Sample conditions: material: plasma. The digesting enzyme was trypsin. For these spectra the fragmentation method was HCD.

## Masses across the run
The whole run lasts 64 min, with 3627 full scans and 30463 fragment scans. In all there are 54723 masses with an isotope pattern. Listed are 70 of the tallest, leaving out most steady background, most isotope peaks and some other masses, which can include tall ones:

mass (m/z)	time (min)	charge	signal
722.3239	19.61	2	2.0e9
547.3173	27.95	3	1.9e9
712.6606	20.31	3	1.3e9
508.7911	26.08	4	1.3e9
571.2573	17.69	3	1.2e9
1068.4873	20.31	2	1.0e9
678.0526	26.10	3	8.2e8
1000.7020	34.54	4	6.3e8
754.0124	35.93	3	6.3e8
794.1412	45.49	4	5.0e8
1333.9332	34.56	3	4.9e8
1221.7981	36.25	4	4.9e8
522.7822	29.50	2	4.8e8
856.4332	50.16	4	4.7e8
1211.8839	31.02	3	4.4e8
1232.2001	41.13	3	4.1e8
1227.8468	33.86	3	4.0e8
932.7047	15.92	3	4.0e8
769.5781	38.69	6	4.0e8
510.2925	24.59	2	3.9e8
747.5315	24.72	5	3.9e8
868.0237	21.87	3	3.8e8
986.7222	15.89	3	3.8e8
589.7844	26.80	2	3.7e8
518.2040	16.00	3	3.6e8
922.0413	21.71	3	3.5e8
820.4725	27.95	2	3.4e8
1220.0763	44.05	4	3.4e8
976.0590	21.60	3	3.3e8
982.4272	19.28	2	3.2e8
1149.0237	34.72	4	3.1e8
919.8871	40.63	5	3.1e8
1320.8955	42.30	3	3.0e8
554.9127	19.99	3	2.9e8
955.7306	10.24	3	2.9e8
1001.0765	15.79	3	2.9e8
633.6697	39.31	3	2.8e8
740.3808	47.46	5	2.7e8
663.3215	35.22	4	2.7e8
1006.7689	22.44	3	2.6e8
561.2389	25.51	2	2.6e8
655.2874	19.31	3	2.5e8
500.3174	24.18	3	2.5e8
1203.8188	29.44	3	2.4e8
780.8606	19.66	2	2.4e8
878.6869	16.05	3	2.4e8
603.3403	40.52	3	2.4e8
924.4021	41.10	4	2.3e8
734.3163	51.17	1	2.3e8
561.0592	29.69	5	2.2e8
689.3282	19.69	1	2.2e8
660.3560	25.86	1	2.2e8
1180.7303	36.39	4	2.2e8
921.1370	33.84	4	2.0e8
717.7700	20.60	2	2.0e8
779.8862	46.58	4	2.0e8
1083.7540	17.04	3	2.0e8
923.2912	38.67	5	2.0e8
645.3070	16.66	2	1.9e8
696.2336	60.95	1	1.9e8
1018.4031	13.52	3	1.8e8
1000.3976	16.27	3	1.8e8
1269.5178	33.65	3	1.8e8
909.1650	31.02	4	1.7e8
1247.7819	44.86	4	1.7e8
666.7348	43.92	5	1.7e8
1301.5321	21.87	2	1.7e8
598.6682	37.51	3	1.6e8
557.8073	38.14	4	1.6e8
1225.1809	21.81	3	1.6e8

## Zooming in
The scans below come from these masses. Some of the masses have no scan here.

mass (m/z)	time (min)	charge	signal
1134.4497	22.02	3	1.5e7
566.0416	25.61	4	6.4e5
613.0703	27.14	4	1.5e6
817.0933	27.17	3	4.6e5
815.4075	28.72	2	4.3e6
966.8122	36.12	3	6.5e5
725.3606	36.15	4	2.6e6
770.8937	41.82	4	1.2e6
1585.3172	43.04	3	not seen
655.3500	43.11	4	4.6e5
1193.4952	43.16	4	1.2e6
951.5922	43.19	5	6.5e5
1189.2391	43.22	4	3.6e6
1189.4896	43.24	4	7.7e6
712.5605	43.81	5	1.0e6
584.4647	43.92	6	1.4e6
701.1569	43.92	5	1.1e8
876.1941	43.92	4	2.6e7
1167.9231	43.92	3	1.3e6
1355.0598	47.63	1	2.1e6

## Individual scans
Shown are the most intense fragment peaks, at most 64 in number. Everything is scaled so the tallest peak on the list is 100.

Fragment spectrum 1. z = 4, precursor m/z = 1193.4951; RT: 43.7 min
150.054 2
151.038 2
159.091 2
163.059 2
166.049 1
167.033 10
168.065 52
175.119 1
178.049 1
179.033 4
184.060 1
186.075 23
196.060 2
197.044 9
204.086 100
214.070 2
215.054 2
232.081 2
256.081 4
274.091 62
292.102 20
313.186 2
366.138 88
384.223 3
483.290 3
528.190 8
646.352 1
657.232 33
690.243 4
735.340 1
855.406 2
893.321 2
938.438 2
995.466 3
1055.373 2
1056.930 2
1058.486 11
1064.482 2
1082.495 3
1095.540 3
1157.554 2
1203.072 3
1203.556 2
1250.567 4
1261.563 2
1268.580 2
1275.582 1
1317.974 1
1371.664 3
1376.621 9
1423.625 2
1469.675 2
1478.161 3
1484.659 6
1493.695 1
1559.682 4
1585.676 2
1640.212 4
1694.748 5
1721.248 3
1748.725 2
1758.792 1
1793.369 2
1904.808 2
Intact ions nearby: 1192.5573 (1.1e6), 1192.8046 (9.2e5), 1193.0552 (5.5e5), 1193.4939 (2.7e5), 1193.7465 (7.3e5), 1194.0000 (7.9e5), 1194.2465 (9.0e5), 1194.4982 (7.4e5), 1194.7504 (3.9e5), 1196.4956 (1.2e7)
Leading candidate: ALQAVYSMMSWPDDVPPEGWNR, glycosylated (about 2222 Da of glycan, composition uncertain) - 90%
Peak identities: {"HexNAc": 204.086, "HexHexNAc": 366.138, "NeuAc-H2O": 274.091, "HexNAc-2H2O": 168.065, "HexHexNAcNeuAc": 657.232, "HexNAc-H2O": 186.075, "NeuAc": 292.102, "Y1^2": 1376.621, "Hex2HexNAc": 528.190, "b15": 1694.748, "Y4^2": 1640.212, "b11-H2O": 1250.567, "b5": 483.290, "b4": 384.223, "b10": 1082.495, "Y5^2": 1721.248, "Y2^2": 1478.161, "b9": 995.466, "b3": 313.186, "b11": 1268.580, "imm. W": 159.091, "b10-H2O": 1064.482, "y7": 855.406, "b6": 646.352, "y1": 175.119}

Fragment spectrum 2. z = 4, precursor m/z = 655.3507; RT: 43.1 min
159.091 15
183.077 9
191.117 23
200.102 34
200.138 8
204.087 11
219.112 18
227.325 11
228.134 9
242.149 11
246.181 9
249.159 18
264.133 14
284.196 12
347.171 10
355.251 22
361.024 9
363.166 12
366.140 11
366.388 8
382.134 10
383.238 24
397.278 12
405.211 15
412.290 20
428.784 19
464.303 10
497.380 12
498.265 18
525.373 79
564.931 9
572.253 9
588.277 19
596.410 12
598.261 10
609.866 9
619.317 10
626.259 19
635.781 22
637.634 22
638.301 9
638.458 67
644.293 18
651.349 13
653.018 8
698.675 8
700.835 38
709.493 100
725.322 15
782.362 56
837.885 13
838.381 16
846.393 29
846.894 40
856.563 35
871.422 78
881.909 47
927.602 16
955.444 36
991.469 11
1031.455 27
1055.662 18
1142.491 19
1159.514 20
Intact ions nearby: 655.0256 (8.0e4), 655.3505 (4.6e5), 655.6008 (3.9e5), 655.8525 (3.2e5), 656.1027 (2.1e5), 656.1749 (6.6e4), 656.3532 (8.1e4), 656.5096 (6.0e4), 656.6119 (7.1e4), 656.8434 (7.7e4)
Leading candidate: KALVLIAFAQYLQQC(+57.02)PFEDHVK - 99%
Peak identities: {"b7": 709.493, "b5": 525.373, "y7": 871.422, "b6": 638.458, "y12^2": 782.362, "y14^2": 881.909, "y13^2+i": 846.894, "y11^2": 700.835, "y15^2": 955.444, "b8": 856.563, "int. AQ": 200.102, "y13^2": 846.393, "y8": 1031.455, "y3": 383.238, "int. AF-CO": 191.117, "b7^2": 355.251, "y10-NH3^2": 635.781, "b4": 412.290, "y9": 1159.514, "y14^3": 588.277, "int. PFEDH": 626.259, "y9-NH3": 1142.491, "b8^2": 428.784, "y10^2": 644.293, "y4": 498.265, "b10": 1055.662, "int. AF": 219.112, "y13-NH3^2+i": 838.381, "b9": 927.602, "int. PFEDHV": 725.322, "int. QYL": 405.211, "y13-NH3^2": 837.885, "int. ALVL": 397.278, "int. ALV": 284.196, "int. AQY": 363.166, "a5": 497.380, "int. LQ": 242.149, "b9^2": 464.303, "int. FAQ": 347.171, "int. EDH": 382.134, "b11^2": 609.866, "y2": 246.181, "b2": 200.138, "y17^3": 698.675}

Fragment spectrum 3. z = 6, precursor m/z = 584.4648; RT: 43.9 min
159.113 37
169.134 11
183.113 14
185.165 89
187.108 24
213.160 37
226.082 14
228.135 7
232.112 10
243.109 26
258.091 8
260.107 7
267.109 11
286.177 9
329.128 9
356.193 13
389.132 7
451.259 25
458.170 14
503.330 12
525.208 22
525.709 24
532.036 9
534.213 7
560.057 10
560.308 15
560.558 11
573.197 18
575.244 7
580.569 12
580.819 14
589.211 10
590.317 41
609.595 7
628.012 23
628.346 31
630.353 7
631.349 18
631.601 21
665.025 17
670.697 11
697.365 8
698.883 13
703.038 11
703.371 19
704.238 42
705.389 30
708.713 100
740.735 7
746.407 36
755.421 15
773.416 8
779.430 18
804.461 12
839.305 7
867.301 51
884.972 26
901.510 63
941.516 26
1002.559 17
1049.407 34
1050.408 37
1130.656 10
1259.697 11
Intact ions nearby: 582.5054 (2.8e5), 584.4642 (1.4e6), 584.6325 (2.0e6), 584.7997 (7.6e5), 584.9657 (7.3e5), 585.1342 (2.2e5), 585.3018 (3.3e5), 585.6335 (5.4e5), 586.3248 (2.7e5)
Leading candidate: MPC(+57.02)AEDYLSVVLNQLC(+57.02)VLHEKTPVSDRVTK - 99%
Peak identities: {"y18^3": 708.713, "int. VL-CO": 185.165, "y8": 901.510, "b7": 867.301, "b6": 704.238, "y15^3": 590.317, "int. SV-CO": 159.113, "b9-H2O+i": 1050.408, "int. VL": 213.160, "y19^3": 746.407, "b9-H2O": 1049.407, "y16^3+i": 628.346, "y6": 705.389, "y15^2": 884.972, "y16^2": 941.516, "int. NQ": 243.109, "y8^2": 451.259, "int. SV": 187.108, "y16^3": 628.012, "y20^3": 779.430, "int. PC(+57.02)AED": 573.197, "y9": 1002.559, "y13^2": 755.421, "int. PC(+57.02)AE": 458.170, "int. LNQ": 356.193, "y12^2": 698.883, "y4": 503.330, "y7": 804.461, "y11": 1259.697, "int. HE": 267.109, "y17^3": 670.697, "int. C(+57.02)V-CO": 232.112, "y10": 1130.656, "b5": 589.211, "int. SVV": 286.177, "int. PC(+57.02)A": 329.128, "int. PC(+57.02)": 258.091, "a7": 839.305, "int. C(+57.02)V": 260.107, "b3": 389.132, "y11^2": 630.353, "int. LN": 228.135}

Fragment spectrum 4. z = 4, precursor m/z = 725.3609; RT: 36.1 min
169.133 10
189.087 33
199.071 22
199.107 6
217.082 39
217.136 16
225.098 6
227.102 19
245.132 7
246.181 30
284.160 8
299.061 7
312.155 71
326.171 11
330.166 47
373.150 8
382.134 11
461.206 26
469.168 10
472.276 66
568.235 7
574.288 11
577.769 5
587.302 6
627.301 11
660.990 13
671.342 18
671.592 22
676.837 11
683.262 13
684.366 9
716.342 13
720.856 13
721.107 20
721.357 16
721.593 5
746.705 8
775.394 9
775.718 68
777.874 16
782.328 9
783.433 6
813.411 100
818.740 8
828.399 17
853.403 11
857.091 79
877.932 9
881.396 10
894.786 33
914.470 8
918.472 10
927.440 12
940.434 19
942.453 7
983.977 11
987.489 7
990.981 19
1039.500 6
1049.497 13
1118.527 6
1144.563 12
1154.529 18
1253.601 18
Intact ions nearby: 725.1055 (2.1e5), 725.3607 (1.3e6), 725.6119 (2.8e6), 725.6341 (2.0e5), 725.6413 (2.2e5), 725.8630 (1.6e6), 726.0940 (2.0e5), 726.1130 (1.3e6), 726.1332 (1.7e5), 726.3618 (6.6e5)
Leading candidate: DTLMISRTPEVTCVVVDVSHEDPEVK - 99%
Peak identities: {"y22^3": 813.411, "y23^3": 857.091, "b3-H2O": 312.155, "y21^3": 775.718, "y4": 472.276, "b3": 330.166, "b2": 217.082, "y24^3": 894.786, "a2": 189.087, "y2": 246.181, "b4": 461.206, "b2-H2O": 199.071, "y24^4+i": 671.592, "precursor-NH3^4": 721.107, "y18^2": 990.981, "int. PE": 227.102, "y8": 940.434, "y24^4": 671.342, "y11": 1253.601, "y10": 1154.529, "y15^2": 828.399, "int. LM-CO": 217.136, "y14^2": 777.874, "precursor-NH3^4+i": 721.357, "y18^3": 660.990, "y6": 716.342, "precursor-H2O^4": 720.856, "b10": 1144.563, "y7": 853.403, "int. PEV": 326.171, "y12^2": 676.837, "b5": 574.288, "y11^2": 627.301, "int. HED": 382.134, "int. SHED": 469.168, "b8": 918.472, "y16^2": 877.932, "y20^3": 746.705, "int. LM": 245.132, "y17^2": 942.453, "int. TP": 199.107, "int. SH": 225.098, "y9": 1039.500, "y5": 587.302, "y10^2": 577.769}

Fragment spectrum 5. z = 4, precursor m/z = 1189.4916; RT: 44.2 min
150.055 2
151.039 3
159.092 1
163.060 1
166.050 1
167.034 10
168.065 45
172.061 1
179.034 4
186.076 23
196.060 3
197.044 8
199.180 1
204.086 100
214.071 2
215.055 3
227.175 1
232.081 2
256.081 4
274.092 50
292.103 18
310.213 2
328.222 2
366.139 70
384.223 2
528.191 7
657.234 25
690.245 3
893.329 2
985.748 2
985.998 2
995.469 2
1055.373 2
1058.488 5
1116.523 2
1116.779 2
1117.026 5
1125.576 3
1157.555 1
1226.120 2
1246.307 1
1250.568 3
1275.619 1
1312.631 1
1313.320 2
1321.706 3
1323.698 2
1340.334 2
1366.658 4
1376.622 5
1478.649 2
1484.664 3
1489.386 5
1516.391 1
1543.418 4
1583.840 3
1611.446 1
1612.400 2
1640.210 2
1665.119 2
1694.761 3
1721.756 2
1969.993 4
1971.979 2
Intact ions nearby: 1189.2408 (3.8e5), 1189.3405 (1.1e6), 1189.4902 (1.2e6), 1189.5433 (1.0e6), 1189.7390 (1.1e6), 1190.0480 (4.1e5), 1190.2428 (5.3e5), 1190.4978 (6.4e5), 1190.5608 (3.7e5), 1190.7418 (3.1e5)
Leading candidate: no reliable match

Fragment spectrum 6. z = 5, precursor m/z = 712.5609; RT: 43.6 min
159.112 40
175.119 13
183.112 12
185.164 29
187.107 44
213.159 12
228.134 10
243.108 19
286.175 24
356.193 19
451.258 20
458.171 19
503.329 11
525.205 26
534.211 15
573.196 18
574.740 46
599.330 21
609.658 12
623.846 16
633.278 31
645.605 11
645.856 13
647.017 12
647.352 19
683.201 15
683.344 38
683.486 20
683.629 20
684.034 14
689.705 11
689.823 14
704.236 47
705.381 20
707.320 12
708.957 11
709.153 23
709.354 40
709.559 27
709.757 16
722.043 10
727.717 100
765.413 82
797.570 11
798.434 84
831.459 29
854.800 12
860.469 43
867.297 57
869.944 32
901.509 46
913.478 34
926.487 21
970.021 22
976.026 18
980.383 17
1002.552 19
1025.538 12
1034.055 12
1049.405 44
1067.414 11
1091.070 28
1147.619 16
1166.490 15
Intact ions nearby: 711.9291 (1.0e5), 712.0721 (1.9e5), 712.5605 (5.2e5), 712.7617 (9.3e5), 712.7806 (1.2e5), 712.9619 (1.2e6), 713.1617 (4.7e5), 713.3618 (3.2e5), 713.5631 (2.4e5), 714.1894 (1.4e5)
Leading candidate: MPC(+57.02)AEDYLSVVLNQLC(+57.02)VLH(+57.02)EKTPVSDRVTK - 20%; or MPC(+57.02)AEDYLSVVLNQLC(+57.02)VLHEK(+57.02)TPVSDRVTK - 15%
The doubt is over which residue is modified.
Peak identities, taking the likeliest candidate: {"y18^3": 727.717, "y20^3": 798.434, "y19^3": 765.413, "b7": 867.297, "b6": 704.236, "y8": 901.509, "b9-H2O": 1049.405, "int. SV": 187.107, "y22^3": 860.469, "int. SV-CO": 159.112, "precursor-NH3^5+i": 709.354, "y15^2": 913.478, "int. VL-CO": 185.164, "y21^3": 831.459, "y18^2": 1091.070, "precursor-NH3^5+2i": 709.559, "int. SVV": 286.175, "precursor-NH3^5": 709.153, "y16^2": 970.021, "y8^2": 451.258, "y6": 705.381, "int. PC(+57.02)AE": 458.171, "int. LNQ": 356.193, "y16^3+i": 647.352, "y9": 1002.552, "int. NQ": 243.108, "int. PC(+57.02)AED": 573.196, "b8": 980.383, "y19^2": 1147.619, "precursor-NH3^5+3i": 709.757, "b10": 1166.490, "y17^2": 1034.055, "y16^3": 647.017, "y17-NH3^2": 1025.538, "int. VL": 213.159, "precursor-H2O^5": 708.957, "y17^3": 689.705, "y4": 503.329, "b9": 1067.414, "int. LN": 228.134}

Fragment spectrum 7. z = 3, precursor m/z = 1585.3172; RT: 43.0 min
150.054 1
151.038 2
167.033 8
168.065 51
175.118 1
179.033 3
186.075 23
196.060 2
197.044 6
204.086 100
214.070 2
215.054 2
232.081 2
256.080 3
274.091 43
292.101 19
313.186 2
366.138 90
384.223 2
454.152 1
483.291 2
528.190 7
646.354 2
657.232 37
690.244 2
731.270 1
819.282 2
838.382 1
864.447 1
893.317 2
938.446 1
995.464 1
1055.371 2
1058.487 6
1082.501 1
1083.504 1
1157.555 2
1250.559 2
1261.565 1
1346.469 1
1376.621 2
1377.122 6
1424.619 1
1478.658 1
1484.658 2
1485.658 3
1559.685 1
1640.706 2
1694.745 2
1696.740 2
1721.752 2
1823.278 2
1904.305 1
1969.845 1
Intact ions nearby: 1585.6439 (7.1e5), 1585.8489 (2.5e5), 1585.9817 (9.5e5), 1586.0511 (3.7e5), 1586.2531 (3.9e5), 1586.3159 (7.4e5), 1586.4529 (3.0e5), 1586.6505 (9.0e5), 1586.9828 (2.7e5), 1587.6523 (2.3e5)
Leading candidate: unassigned

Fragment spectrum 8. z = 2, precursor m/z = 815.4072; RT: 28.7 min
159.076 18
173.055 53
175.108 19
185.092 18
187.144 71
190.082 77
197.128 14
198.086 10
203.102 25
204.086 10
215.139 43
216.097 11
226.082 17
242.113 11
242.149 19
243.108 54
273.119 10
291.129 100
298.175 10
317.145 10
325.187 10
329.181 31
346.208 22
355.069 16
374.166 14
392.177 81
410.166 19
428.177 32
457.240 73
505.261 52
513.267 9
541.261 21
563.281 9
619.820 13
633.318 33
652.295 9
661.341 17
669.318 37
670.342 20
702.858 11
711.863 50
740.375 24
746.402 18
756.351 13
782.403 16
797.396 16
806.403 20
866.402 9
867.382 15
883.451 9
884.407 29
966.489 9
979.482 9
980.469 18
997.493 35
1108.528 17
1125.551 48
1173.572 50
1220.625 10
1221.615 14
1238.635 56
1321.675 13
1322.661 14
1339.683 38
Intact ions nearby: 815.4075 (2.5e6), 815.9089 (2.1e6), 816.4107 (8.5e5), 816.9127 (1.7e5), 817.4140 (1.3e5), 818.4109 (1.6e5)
Leading candidate: TLNQPDSQLQLTTGN - 99%
Peak identities: {"y3": 291.129, "y4": 392.177, "y2": 190.082, "b4": 457.240, "a2": 187.144, "b11": 1238.635, "int. NQ": 243.108, "y2-NH3": 173.055, "y5": 505.261, "y11": 1173.572, "b10": 1125.551, "b2": 215.139, "b12": 1339.683, "b6": 669.318, "b9": 997.493, "y6": 633.318, "int. QPDS": 428.177, "b3": 329.181, "b8": 884.407, "int. TT": 203.102, "int. PDSQL": 541.261, "precursor-H2O^2": 806.403, "int. QL": 242.149, "int. TT-CO": 175.108, "int. TG": 159.076, "y7": 746.402, "int. TT-H2O": 185.092, "b9-NH3": 980.469, "b10-NH3": 1108.528, "b8-NH3": 867.382, "b12-NH3": 1322.661, "b11-NH3": 1221.615, "b2-H2O": 197.128, "y4-H2O": 374.166, "b7": 756.351, "b12-H2O": 1321.675, "int. SQ": 216.097, "y3-H2O": 273.119, "b11-H2O": 1220.625, "int. SQ-H2O": 198.086, "b6-NH3": 652.295, "b9-H2O": 979.482, "b8-H2O": 866.402}

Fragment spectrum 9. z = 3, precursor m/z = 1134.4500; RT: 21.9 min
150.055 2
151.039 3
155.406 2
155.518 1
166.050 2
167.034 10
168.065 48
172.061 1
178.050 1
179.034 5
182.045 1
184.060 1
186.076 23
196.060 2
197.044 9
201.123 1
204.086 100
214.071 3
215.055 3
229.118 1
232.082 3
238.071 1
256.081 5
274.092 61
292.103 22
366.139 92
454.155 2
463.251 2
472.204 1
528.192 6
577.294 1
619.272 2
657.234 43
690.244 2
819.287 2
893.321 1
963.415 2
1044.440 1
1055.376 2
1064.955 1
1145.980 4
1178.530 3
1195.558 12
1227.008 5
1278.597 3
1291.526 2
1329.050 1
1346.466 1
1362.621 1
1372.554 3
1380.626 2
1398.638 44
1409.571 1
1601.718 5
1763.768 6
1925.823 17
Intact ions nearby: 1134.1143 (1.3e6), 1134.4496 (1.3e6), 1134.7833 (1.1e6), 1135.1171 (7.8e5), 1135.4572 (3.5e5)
Leading candidate: DIENFN(+2204.77)STQK via the M+1 peak - 90%
Peak identities: {"HexNAc": 204.086, "HexHexNAc": 366.139, "NeuAc-H2O": 274.092, "HexNAc-2H2O": 168.065, "Y1": 1398.638, "HexHexNAcNeuAc": 657.234, "HexNAc-H2O": 186.076, "NeuAc": 292.103, "Y4": 1925.823, "Y0": 1195.558, "Hex2HexNAc": 528.192, "Y3": 1763.768, "Y2": 1601.718, "b5": 619.272, "Y4^2": 963.415, "y4": 463.251, "Y5^2": 1044.440, "y5": 577.294, "a2": 201.123, "b4": 472.204, "b2": 229.118}

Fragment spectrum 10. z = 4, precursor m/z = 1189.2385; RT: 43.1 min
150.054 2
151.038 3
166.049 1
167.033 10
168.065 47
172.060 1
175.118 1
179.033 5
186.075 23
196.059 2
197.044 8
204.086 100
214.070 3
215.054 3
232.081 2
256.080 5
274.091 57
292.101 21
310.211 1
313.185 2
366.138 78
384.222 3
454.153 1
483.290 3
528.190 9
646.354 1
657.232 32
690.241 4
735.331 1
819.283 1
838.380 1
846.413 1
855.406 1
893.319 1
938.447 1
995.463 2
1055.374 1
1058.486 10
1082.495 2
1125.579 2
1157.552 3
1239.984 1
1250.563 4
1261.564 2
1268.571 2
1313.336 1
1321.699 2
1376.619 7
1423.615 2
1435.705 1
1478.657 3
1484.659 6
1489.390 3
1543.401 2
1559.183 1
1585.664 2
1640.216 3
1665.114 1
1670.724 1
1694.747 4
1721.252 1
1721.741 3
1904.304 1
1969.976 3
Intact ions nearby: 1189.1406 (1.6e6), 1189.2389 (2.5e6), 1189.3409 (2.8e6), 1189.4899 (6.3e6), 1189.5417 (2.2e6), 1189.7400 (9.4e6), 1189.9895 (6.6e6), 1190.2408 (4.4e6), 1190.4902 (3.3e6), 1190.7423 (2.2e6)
Leading candidate: ALQAVYSMMSWPDDVPPEGWN(+2204.77)R - 90%
Peak identities: {"HexNAc": 204.086, "HexHexNAc": 366.138, "NeuAc-H2O": 274.091, "HexNAc-2H2O": 168.065, "HexHexNAcNeuAc": 657.232, "HexNAc-H2O": 186.075, "NeuAc": 292.101, "Hex2HexNAc": 528.190, "Y1^2": 1376.619, "b15": 1694.747, "b11-H2O": 1250.563, "Y4^2": 1640.216, "b4": 384.222, "b5": 483.290, "b3": 313.185, "b10": 1082.495, "b9": 995.463, "b11": 1268.571, "b6": 646.354, "y7": 855.406, "y1": 175.118, "y7-NH3": 838.380, "Y3^2": 1559.183, "b8-H2O": 846.413}

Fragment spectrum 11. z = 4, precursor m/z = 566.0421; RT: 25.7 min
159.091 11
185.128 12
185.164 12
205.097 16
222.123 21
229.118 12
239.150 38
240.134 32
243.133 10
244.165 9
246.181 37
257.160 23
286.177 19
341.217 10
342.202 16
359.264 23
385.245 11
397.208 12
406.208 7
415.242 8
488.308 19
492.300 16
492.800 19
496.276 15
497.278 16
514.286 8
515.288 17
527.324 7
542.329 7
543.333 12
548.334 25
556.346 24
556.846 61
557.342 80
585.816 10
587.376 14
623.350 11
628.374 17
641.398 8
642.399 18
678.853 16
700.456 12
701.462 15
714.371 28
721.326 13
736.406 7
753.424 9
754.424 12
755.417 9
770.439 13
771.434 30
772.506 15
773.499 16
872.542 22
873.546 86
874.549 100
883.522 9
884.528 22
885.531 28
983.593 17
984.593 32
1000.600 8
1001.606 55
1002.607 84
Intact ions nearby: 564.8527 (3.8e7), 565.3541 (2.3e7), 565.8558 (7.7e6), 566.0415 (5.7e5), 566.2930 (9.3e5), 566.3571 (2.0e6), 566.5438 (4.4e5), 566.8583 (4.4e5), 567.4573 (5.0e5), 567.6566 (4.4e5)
Leading candidate: SNNKNYLAWYQQKPGQPPK - 90%
Peak identities: {"y12^2": 714.371, "y11^2": 678.853, "b6": 721.326, "imm. W": 159.091, "y6": 623.350, "y3": 341.217, "y10^2": 585.816, "y2": 244.165}

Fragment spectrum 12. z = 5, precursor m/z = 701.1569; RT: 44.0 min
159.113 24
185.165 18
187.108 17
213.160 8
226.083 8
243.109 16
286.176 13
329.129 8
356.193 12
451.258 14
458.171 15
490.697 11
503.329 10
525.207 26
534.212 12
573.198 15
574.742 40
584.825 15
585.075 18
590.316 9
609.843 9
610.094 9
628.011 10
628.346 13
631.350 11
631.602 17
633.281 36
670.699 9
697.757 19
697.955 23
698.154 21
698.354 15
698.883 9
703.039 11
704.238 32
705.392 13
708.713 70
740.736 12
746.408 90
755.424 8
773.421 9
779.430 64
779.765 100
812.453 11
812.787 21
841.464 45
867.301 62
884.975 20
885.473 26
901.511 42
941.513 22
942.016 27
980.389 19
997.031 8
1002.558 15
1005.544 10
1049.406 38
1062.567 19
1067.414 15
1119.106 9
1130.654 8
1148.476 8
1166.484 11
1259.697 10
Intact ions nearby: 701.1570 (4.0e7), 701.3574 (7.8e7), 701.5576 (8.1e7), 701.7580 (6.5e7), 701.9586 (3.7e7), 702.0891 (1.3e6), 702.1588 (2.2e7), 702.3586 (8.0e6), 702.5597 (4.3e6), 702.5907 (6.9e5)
Same neutral mass as scan 3, at another charge and at about the same time. Shared peaks include that scan's y15^2, y15^3, y16^2, y16^3, y17^3, y18^3, y19^3 and y20^3.
Leading candidate: MPC(+57.02)AEDYLSVVLNQLC(+57.02)VLHEKTPVSDRVTK - 95%
Peak identities: {"y20^3+i": 779.765, "y19^3": 746.408, "y18^3": 708.713, "y20^3": 779.430, "b7": 867.301, "y22^3": 841.464, "y8": 901.511, "b9-H2O": 1049.406, "b6": 704.238, "y16^2+i": 942.016, "y15^2+i": 885.473, "int. SV-CO": 159.113, "precursor-NH3^5+i": 697.955, "y16^2": 941.513, "y21^3+i": 812.787, "precursor-NH3^5+2i": 698.154, "y15^2": 884.975, "b8": 980.389, "y18^2": 1062.567, "precursor-NH3^5": 697.757, "int. VL-CO": 185.165, "int. SV": 187.108, "int. NQ": 243.109, "y9": 1002.558, "precursor-NH3^5+3i": 698.354, "int. PC(+57.02)AE": 458.171, "int. PC(+57.02)AED": 573.198, "b9": 1067.414, "y8^2": 451.258, "y16^3+i": 628.346, "int. SVV": 286.176, "y6": 705.392, "int. LNQ": 356.193, "y21^3": 812.453, "b10": 1166.484, "y17^2": 1005.544, "y16^3": 628.011, "y4": 503.329, "y11": 1259.697, "y17^3": 670.699, "y12^2": 698.883, "y19^2": 1119.106, "y15^3": 590.316, "y17-NH3^2": 997.031, "b10-H2O": 1148.476, "y13^2": 755.424, "int. VL": 213.160, "int. PC(+57.02)A": 329.129, "y10": 1130.654}

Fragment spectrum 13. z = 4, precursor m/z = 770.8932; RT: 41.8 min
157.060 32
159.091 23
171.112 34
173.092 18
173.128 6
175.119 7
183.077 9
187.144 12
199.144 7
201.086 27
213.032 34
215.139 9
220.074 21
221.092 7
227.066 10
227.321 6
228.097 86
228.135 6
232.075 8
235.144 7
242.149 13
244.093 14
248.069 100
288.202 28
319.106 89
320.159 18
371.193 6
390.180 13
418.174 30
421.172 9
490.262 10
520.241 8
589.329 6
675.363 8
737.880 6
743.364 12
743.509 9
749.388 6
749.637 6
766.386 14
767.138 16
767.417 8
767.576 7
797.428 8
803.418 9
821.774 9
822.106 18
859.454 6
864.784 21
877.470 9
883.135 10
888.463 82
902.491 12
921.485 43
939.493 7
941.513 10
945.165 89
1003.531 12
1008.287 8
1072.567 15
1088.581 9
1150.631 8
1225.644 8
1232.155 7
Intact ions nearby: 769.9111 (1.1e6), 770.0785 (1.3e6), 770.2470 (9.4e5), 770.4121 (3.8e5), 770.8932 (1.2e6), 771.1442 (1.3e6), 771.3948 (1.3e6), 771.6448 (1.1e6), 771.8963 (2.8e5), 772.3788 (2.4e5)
Leading candidate: SC(+57.02)AVAEYGVYVKVTSIQHWVQKTIAEN - 99%
Peak identities: {"b2": 248.069, "b3": 319.106, "y25^3": 945.165, "y23^3": 888.463, "y24^3": 921.485, "int. AV": 171.112, "b4": 418.174, "int. AE": 201.086, "imm. W": 159.091, "a2": 220.074, "y22^3": 864.784, "int. AE-CO": 173.092, "int. YGV": 320.159, "y21^3+i": 822.106, "y18^2": 1072.567, "y2-H2O": 244.093, "precursor-H2O^4": 766.386, "a4": 390.180, "int. IQ": 242.149, "y8": 902.491, "int. TI-CO": 187.144, "y16^2": 941.513, "y7": 803.418, "y9": 1088.581, "y15^2": 877.470, "int. AEYG": 421.172, "int. AE-H2O": 183.077, "y21^3": 821.774, "int. TI": 215.139, "y6": 675.363, "y20^2": 1150.631, "y20^3": 767.417, "int. C(+57.02)A": 232.075, "y10": 1225.644, "int. YG": 221.092, "y21^2": 1232.155, "int. VQ": 228.135, "int. AVAE": 371.193}

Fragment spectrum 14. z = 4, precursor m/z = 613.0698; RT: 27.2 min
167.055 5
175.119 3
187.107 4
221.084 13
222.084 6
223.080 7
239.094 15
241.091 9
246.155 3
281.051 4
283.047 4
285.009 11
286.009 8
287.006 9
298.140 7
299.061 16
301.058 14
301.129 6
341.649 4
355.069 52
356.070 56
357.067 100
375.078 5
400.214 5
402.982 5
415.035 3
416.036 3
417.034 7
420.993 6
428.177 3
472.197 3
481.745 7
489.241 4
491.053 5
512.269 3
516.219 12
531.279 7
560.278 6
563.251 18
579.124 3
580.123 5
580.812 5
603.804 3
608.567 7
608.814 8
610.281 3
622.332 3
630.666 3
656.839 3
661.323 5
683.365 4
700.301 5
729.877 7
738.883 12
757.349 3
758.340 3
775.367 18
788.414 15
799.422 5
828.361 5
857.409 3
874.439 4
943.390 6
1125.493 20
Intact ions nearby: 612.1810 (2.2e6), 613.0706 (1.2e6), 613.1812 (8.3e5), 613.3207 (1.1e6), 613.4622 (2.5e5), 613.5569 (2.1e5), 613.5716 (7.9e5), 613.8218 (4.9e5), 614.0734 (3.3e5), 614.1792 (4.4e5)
Leading candidate: VTSRFAHYVVTSQVVNTANEAR - 99%
Peak identities: {"y7": 775.367, "b14^2": 788.414, "b13^2": 738.883, "precursor-NH3^4": 608.814, "b9^2": 531.279, "precursor-H2O^4": 608.567, "b8^2": 481.745, "b13-H2O^2": 729.877, "y5": 560.278, "b10^2": 580.812, "b7^2": 400.214, "b7": 799.422, "y6": 661.323, "y8": 874.439, "y4": 489.241, "y1": 175.119, "y7-NH3": 758.340, "int. RFAH": 512.269, "b17^3": 630.666, "y2": 246.155, "b11-H2O^2": 622.332, "y8-NH3": 857.409}

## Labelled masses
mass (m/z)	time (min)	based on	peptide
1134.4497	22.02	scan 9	DIENFN(+2204.77)STQK via the M+1 peak
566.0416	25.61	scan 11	SNNKNYLAWYQQKPGQPPK
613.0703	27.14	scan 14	VTSRFAHYVVTSQVVNTANEAR
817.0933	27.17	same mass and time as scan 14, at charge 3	VTSRFAHYVVTSQVVNTANEAR
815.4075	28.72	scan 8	TLNQPDSQLQLTTGN
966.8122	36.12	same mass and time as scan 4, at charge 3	DTLMISRTPEVTCVVVDVSHEDPEVK
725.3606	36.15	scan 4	DTLMISRTPEVTCVVVDVSHEDPEVK
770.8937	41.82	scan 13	SC(+57.02)AVAEYGVYVKVTSIQHWVQKTIAEN
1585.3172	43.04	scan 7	no label
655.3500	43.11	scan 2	KALVLIAFAQYLQQC(+57.02)PFEDHVK
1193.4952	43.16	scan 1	ALQAVYSMMSWPDDVPPEGWNR with an N-glycan of about 2222 Da, composition not settled
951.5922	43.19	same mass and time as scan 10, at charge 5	ALQAVYSMMSWPDDVPPEGWN(+2204.77)R
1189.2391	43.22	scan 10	ALQAVYSMMSWPDDVPPEGWN(+2204.77)R
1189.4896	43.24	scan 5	no label
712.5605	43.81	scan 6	MPC(+57.02)AEDYLSVVLNQLC(+57.02)VLH(+57.02)EKTPVSDRVTK (only a guess)
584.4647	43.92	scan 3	MPC(+57.02)AEDYLSVVLNQLC(+57.02)VLHEKTPVSDRVTK
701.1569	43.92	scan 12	MPC(+57.02)AEDYLSVVLNQLC(+57.02)VLHEKTPVSDRVTK
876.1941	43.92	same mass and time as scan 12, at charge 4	MPC(+57.02)AEDYLSVVLNQLC(+57.02)VLHEKTPVSDRVTK
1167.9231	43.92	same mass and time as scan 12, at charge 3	MPC(+57.02)AEDYLSVVLNQLC(+57.02)VLHEKTPVSDRVTK
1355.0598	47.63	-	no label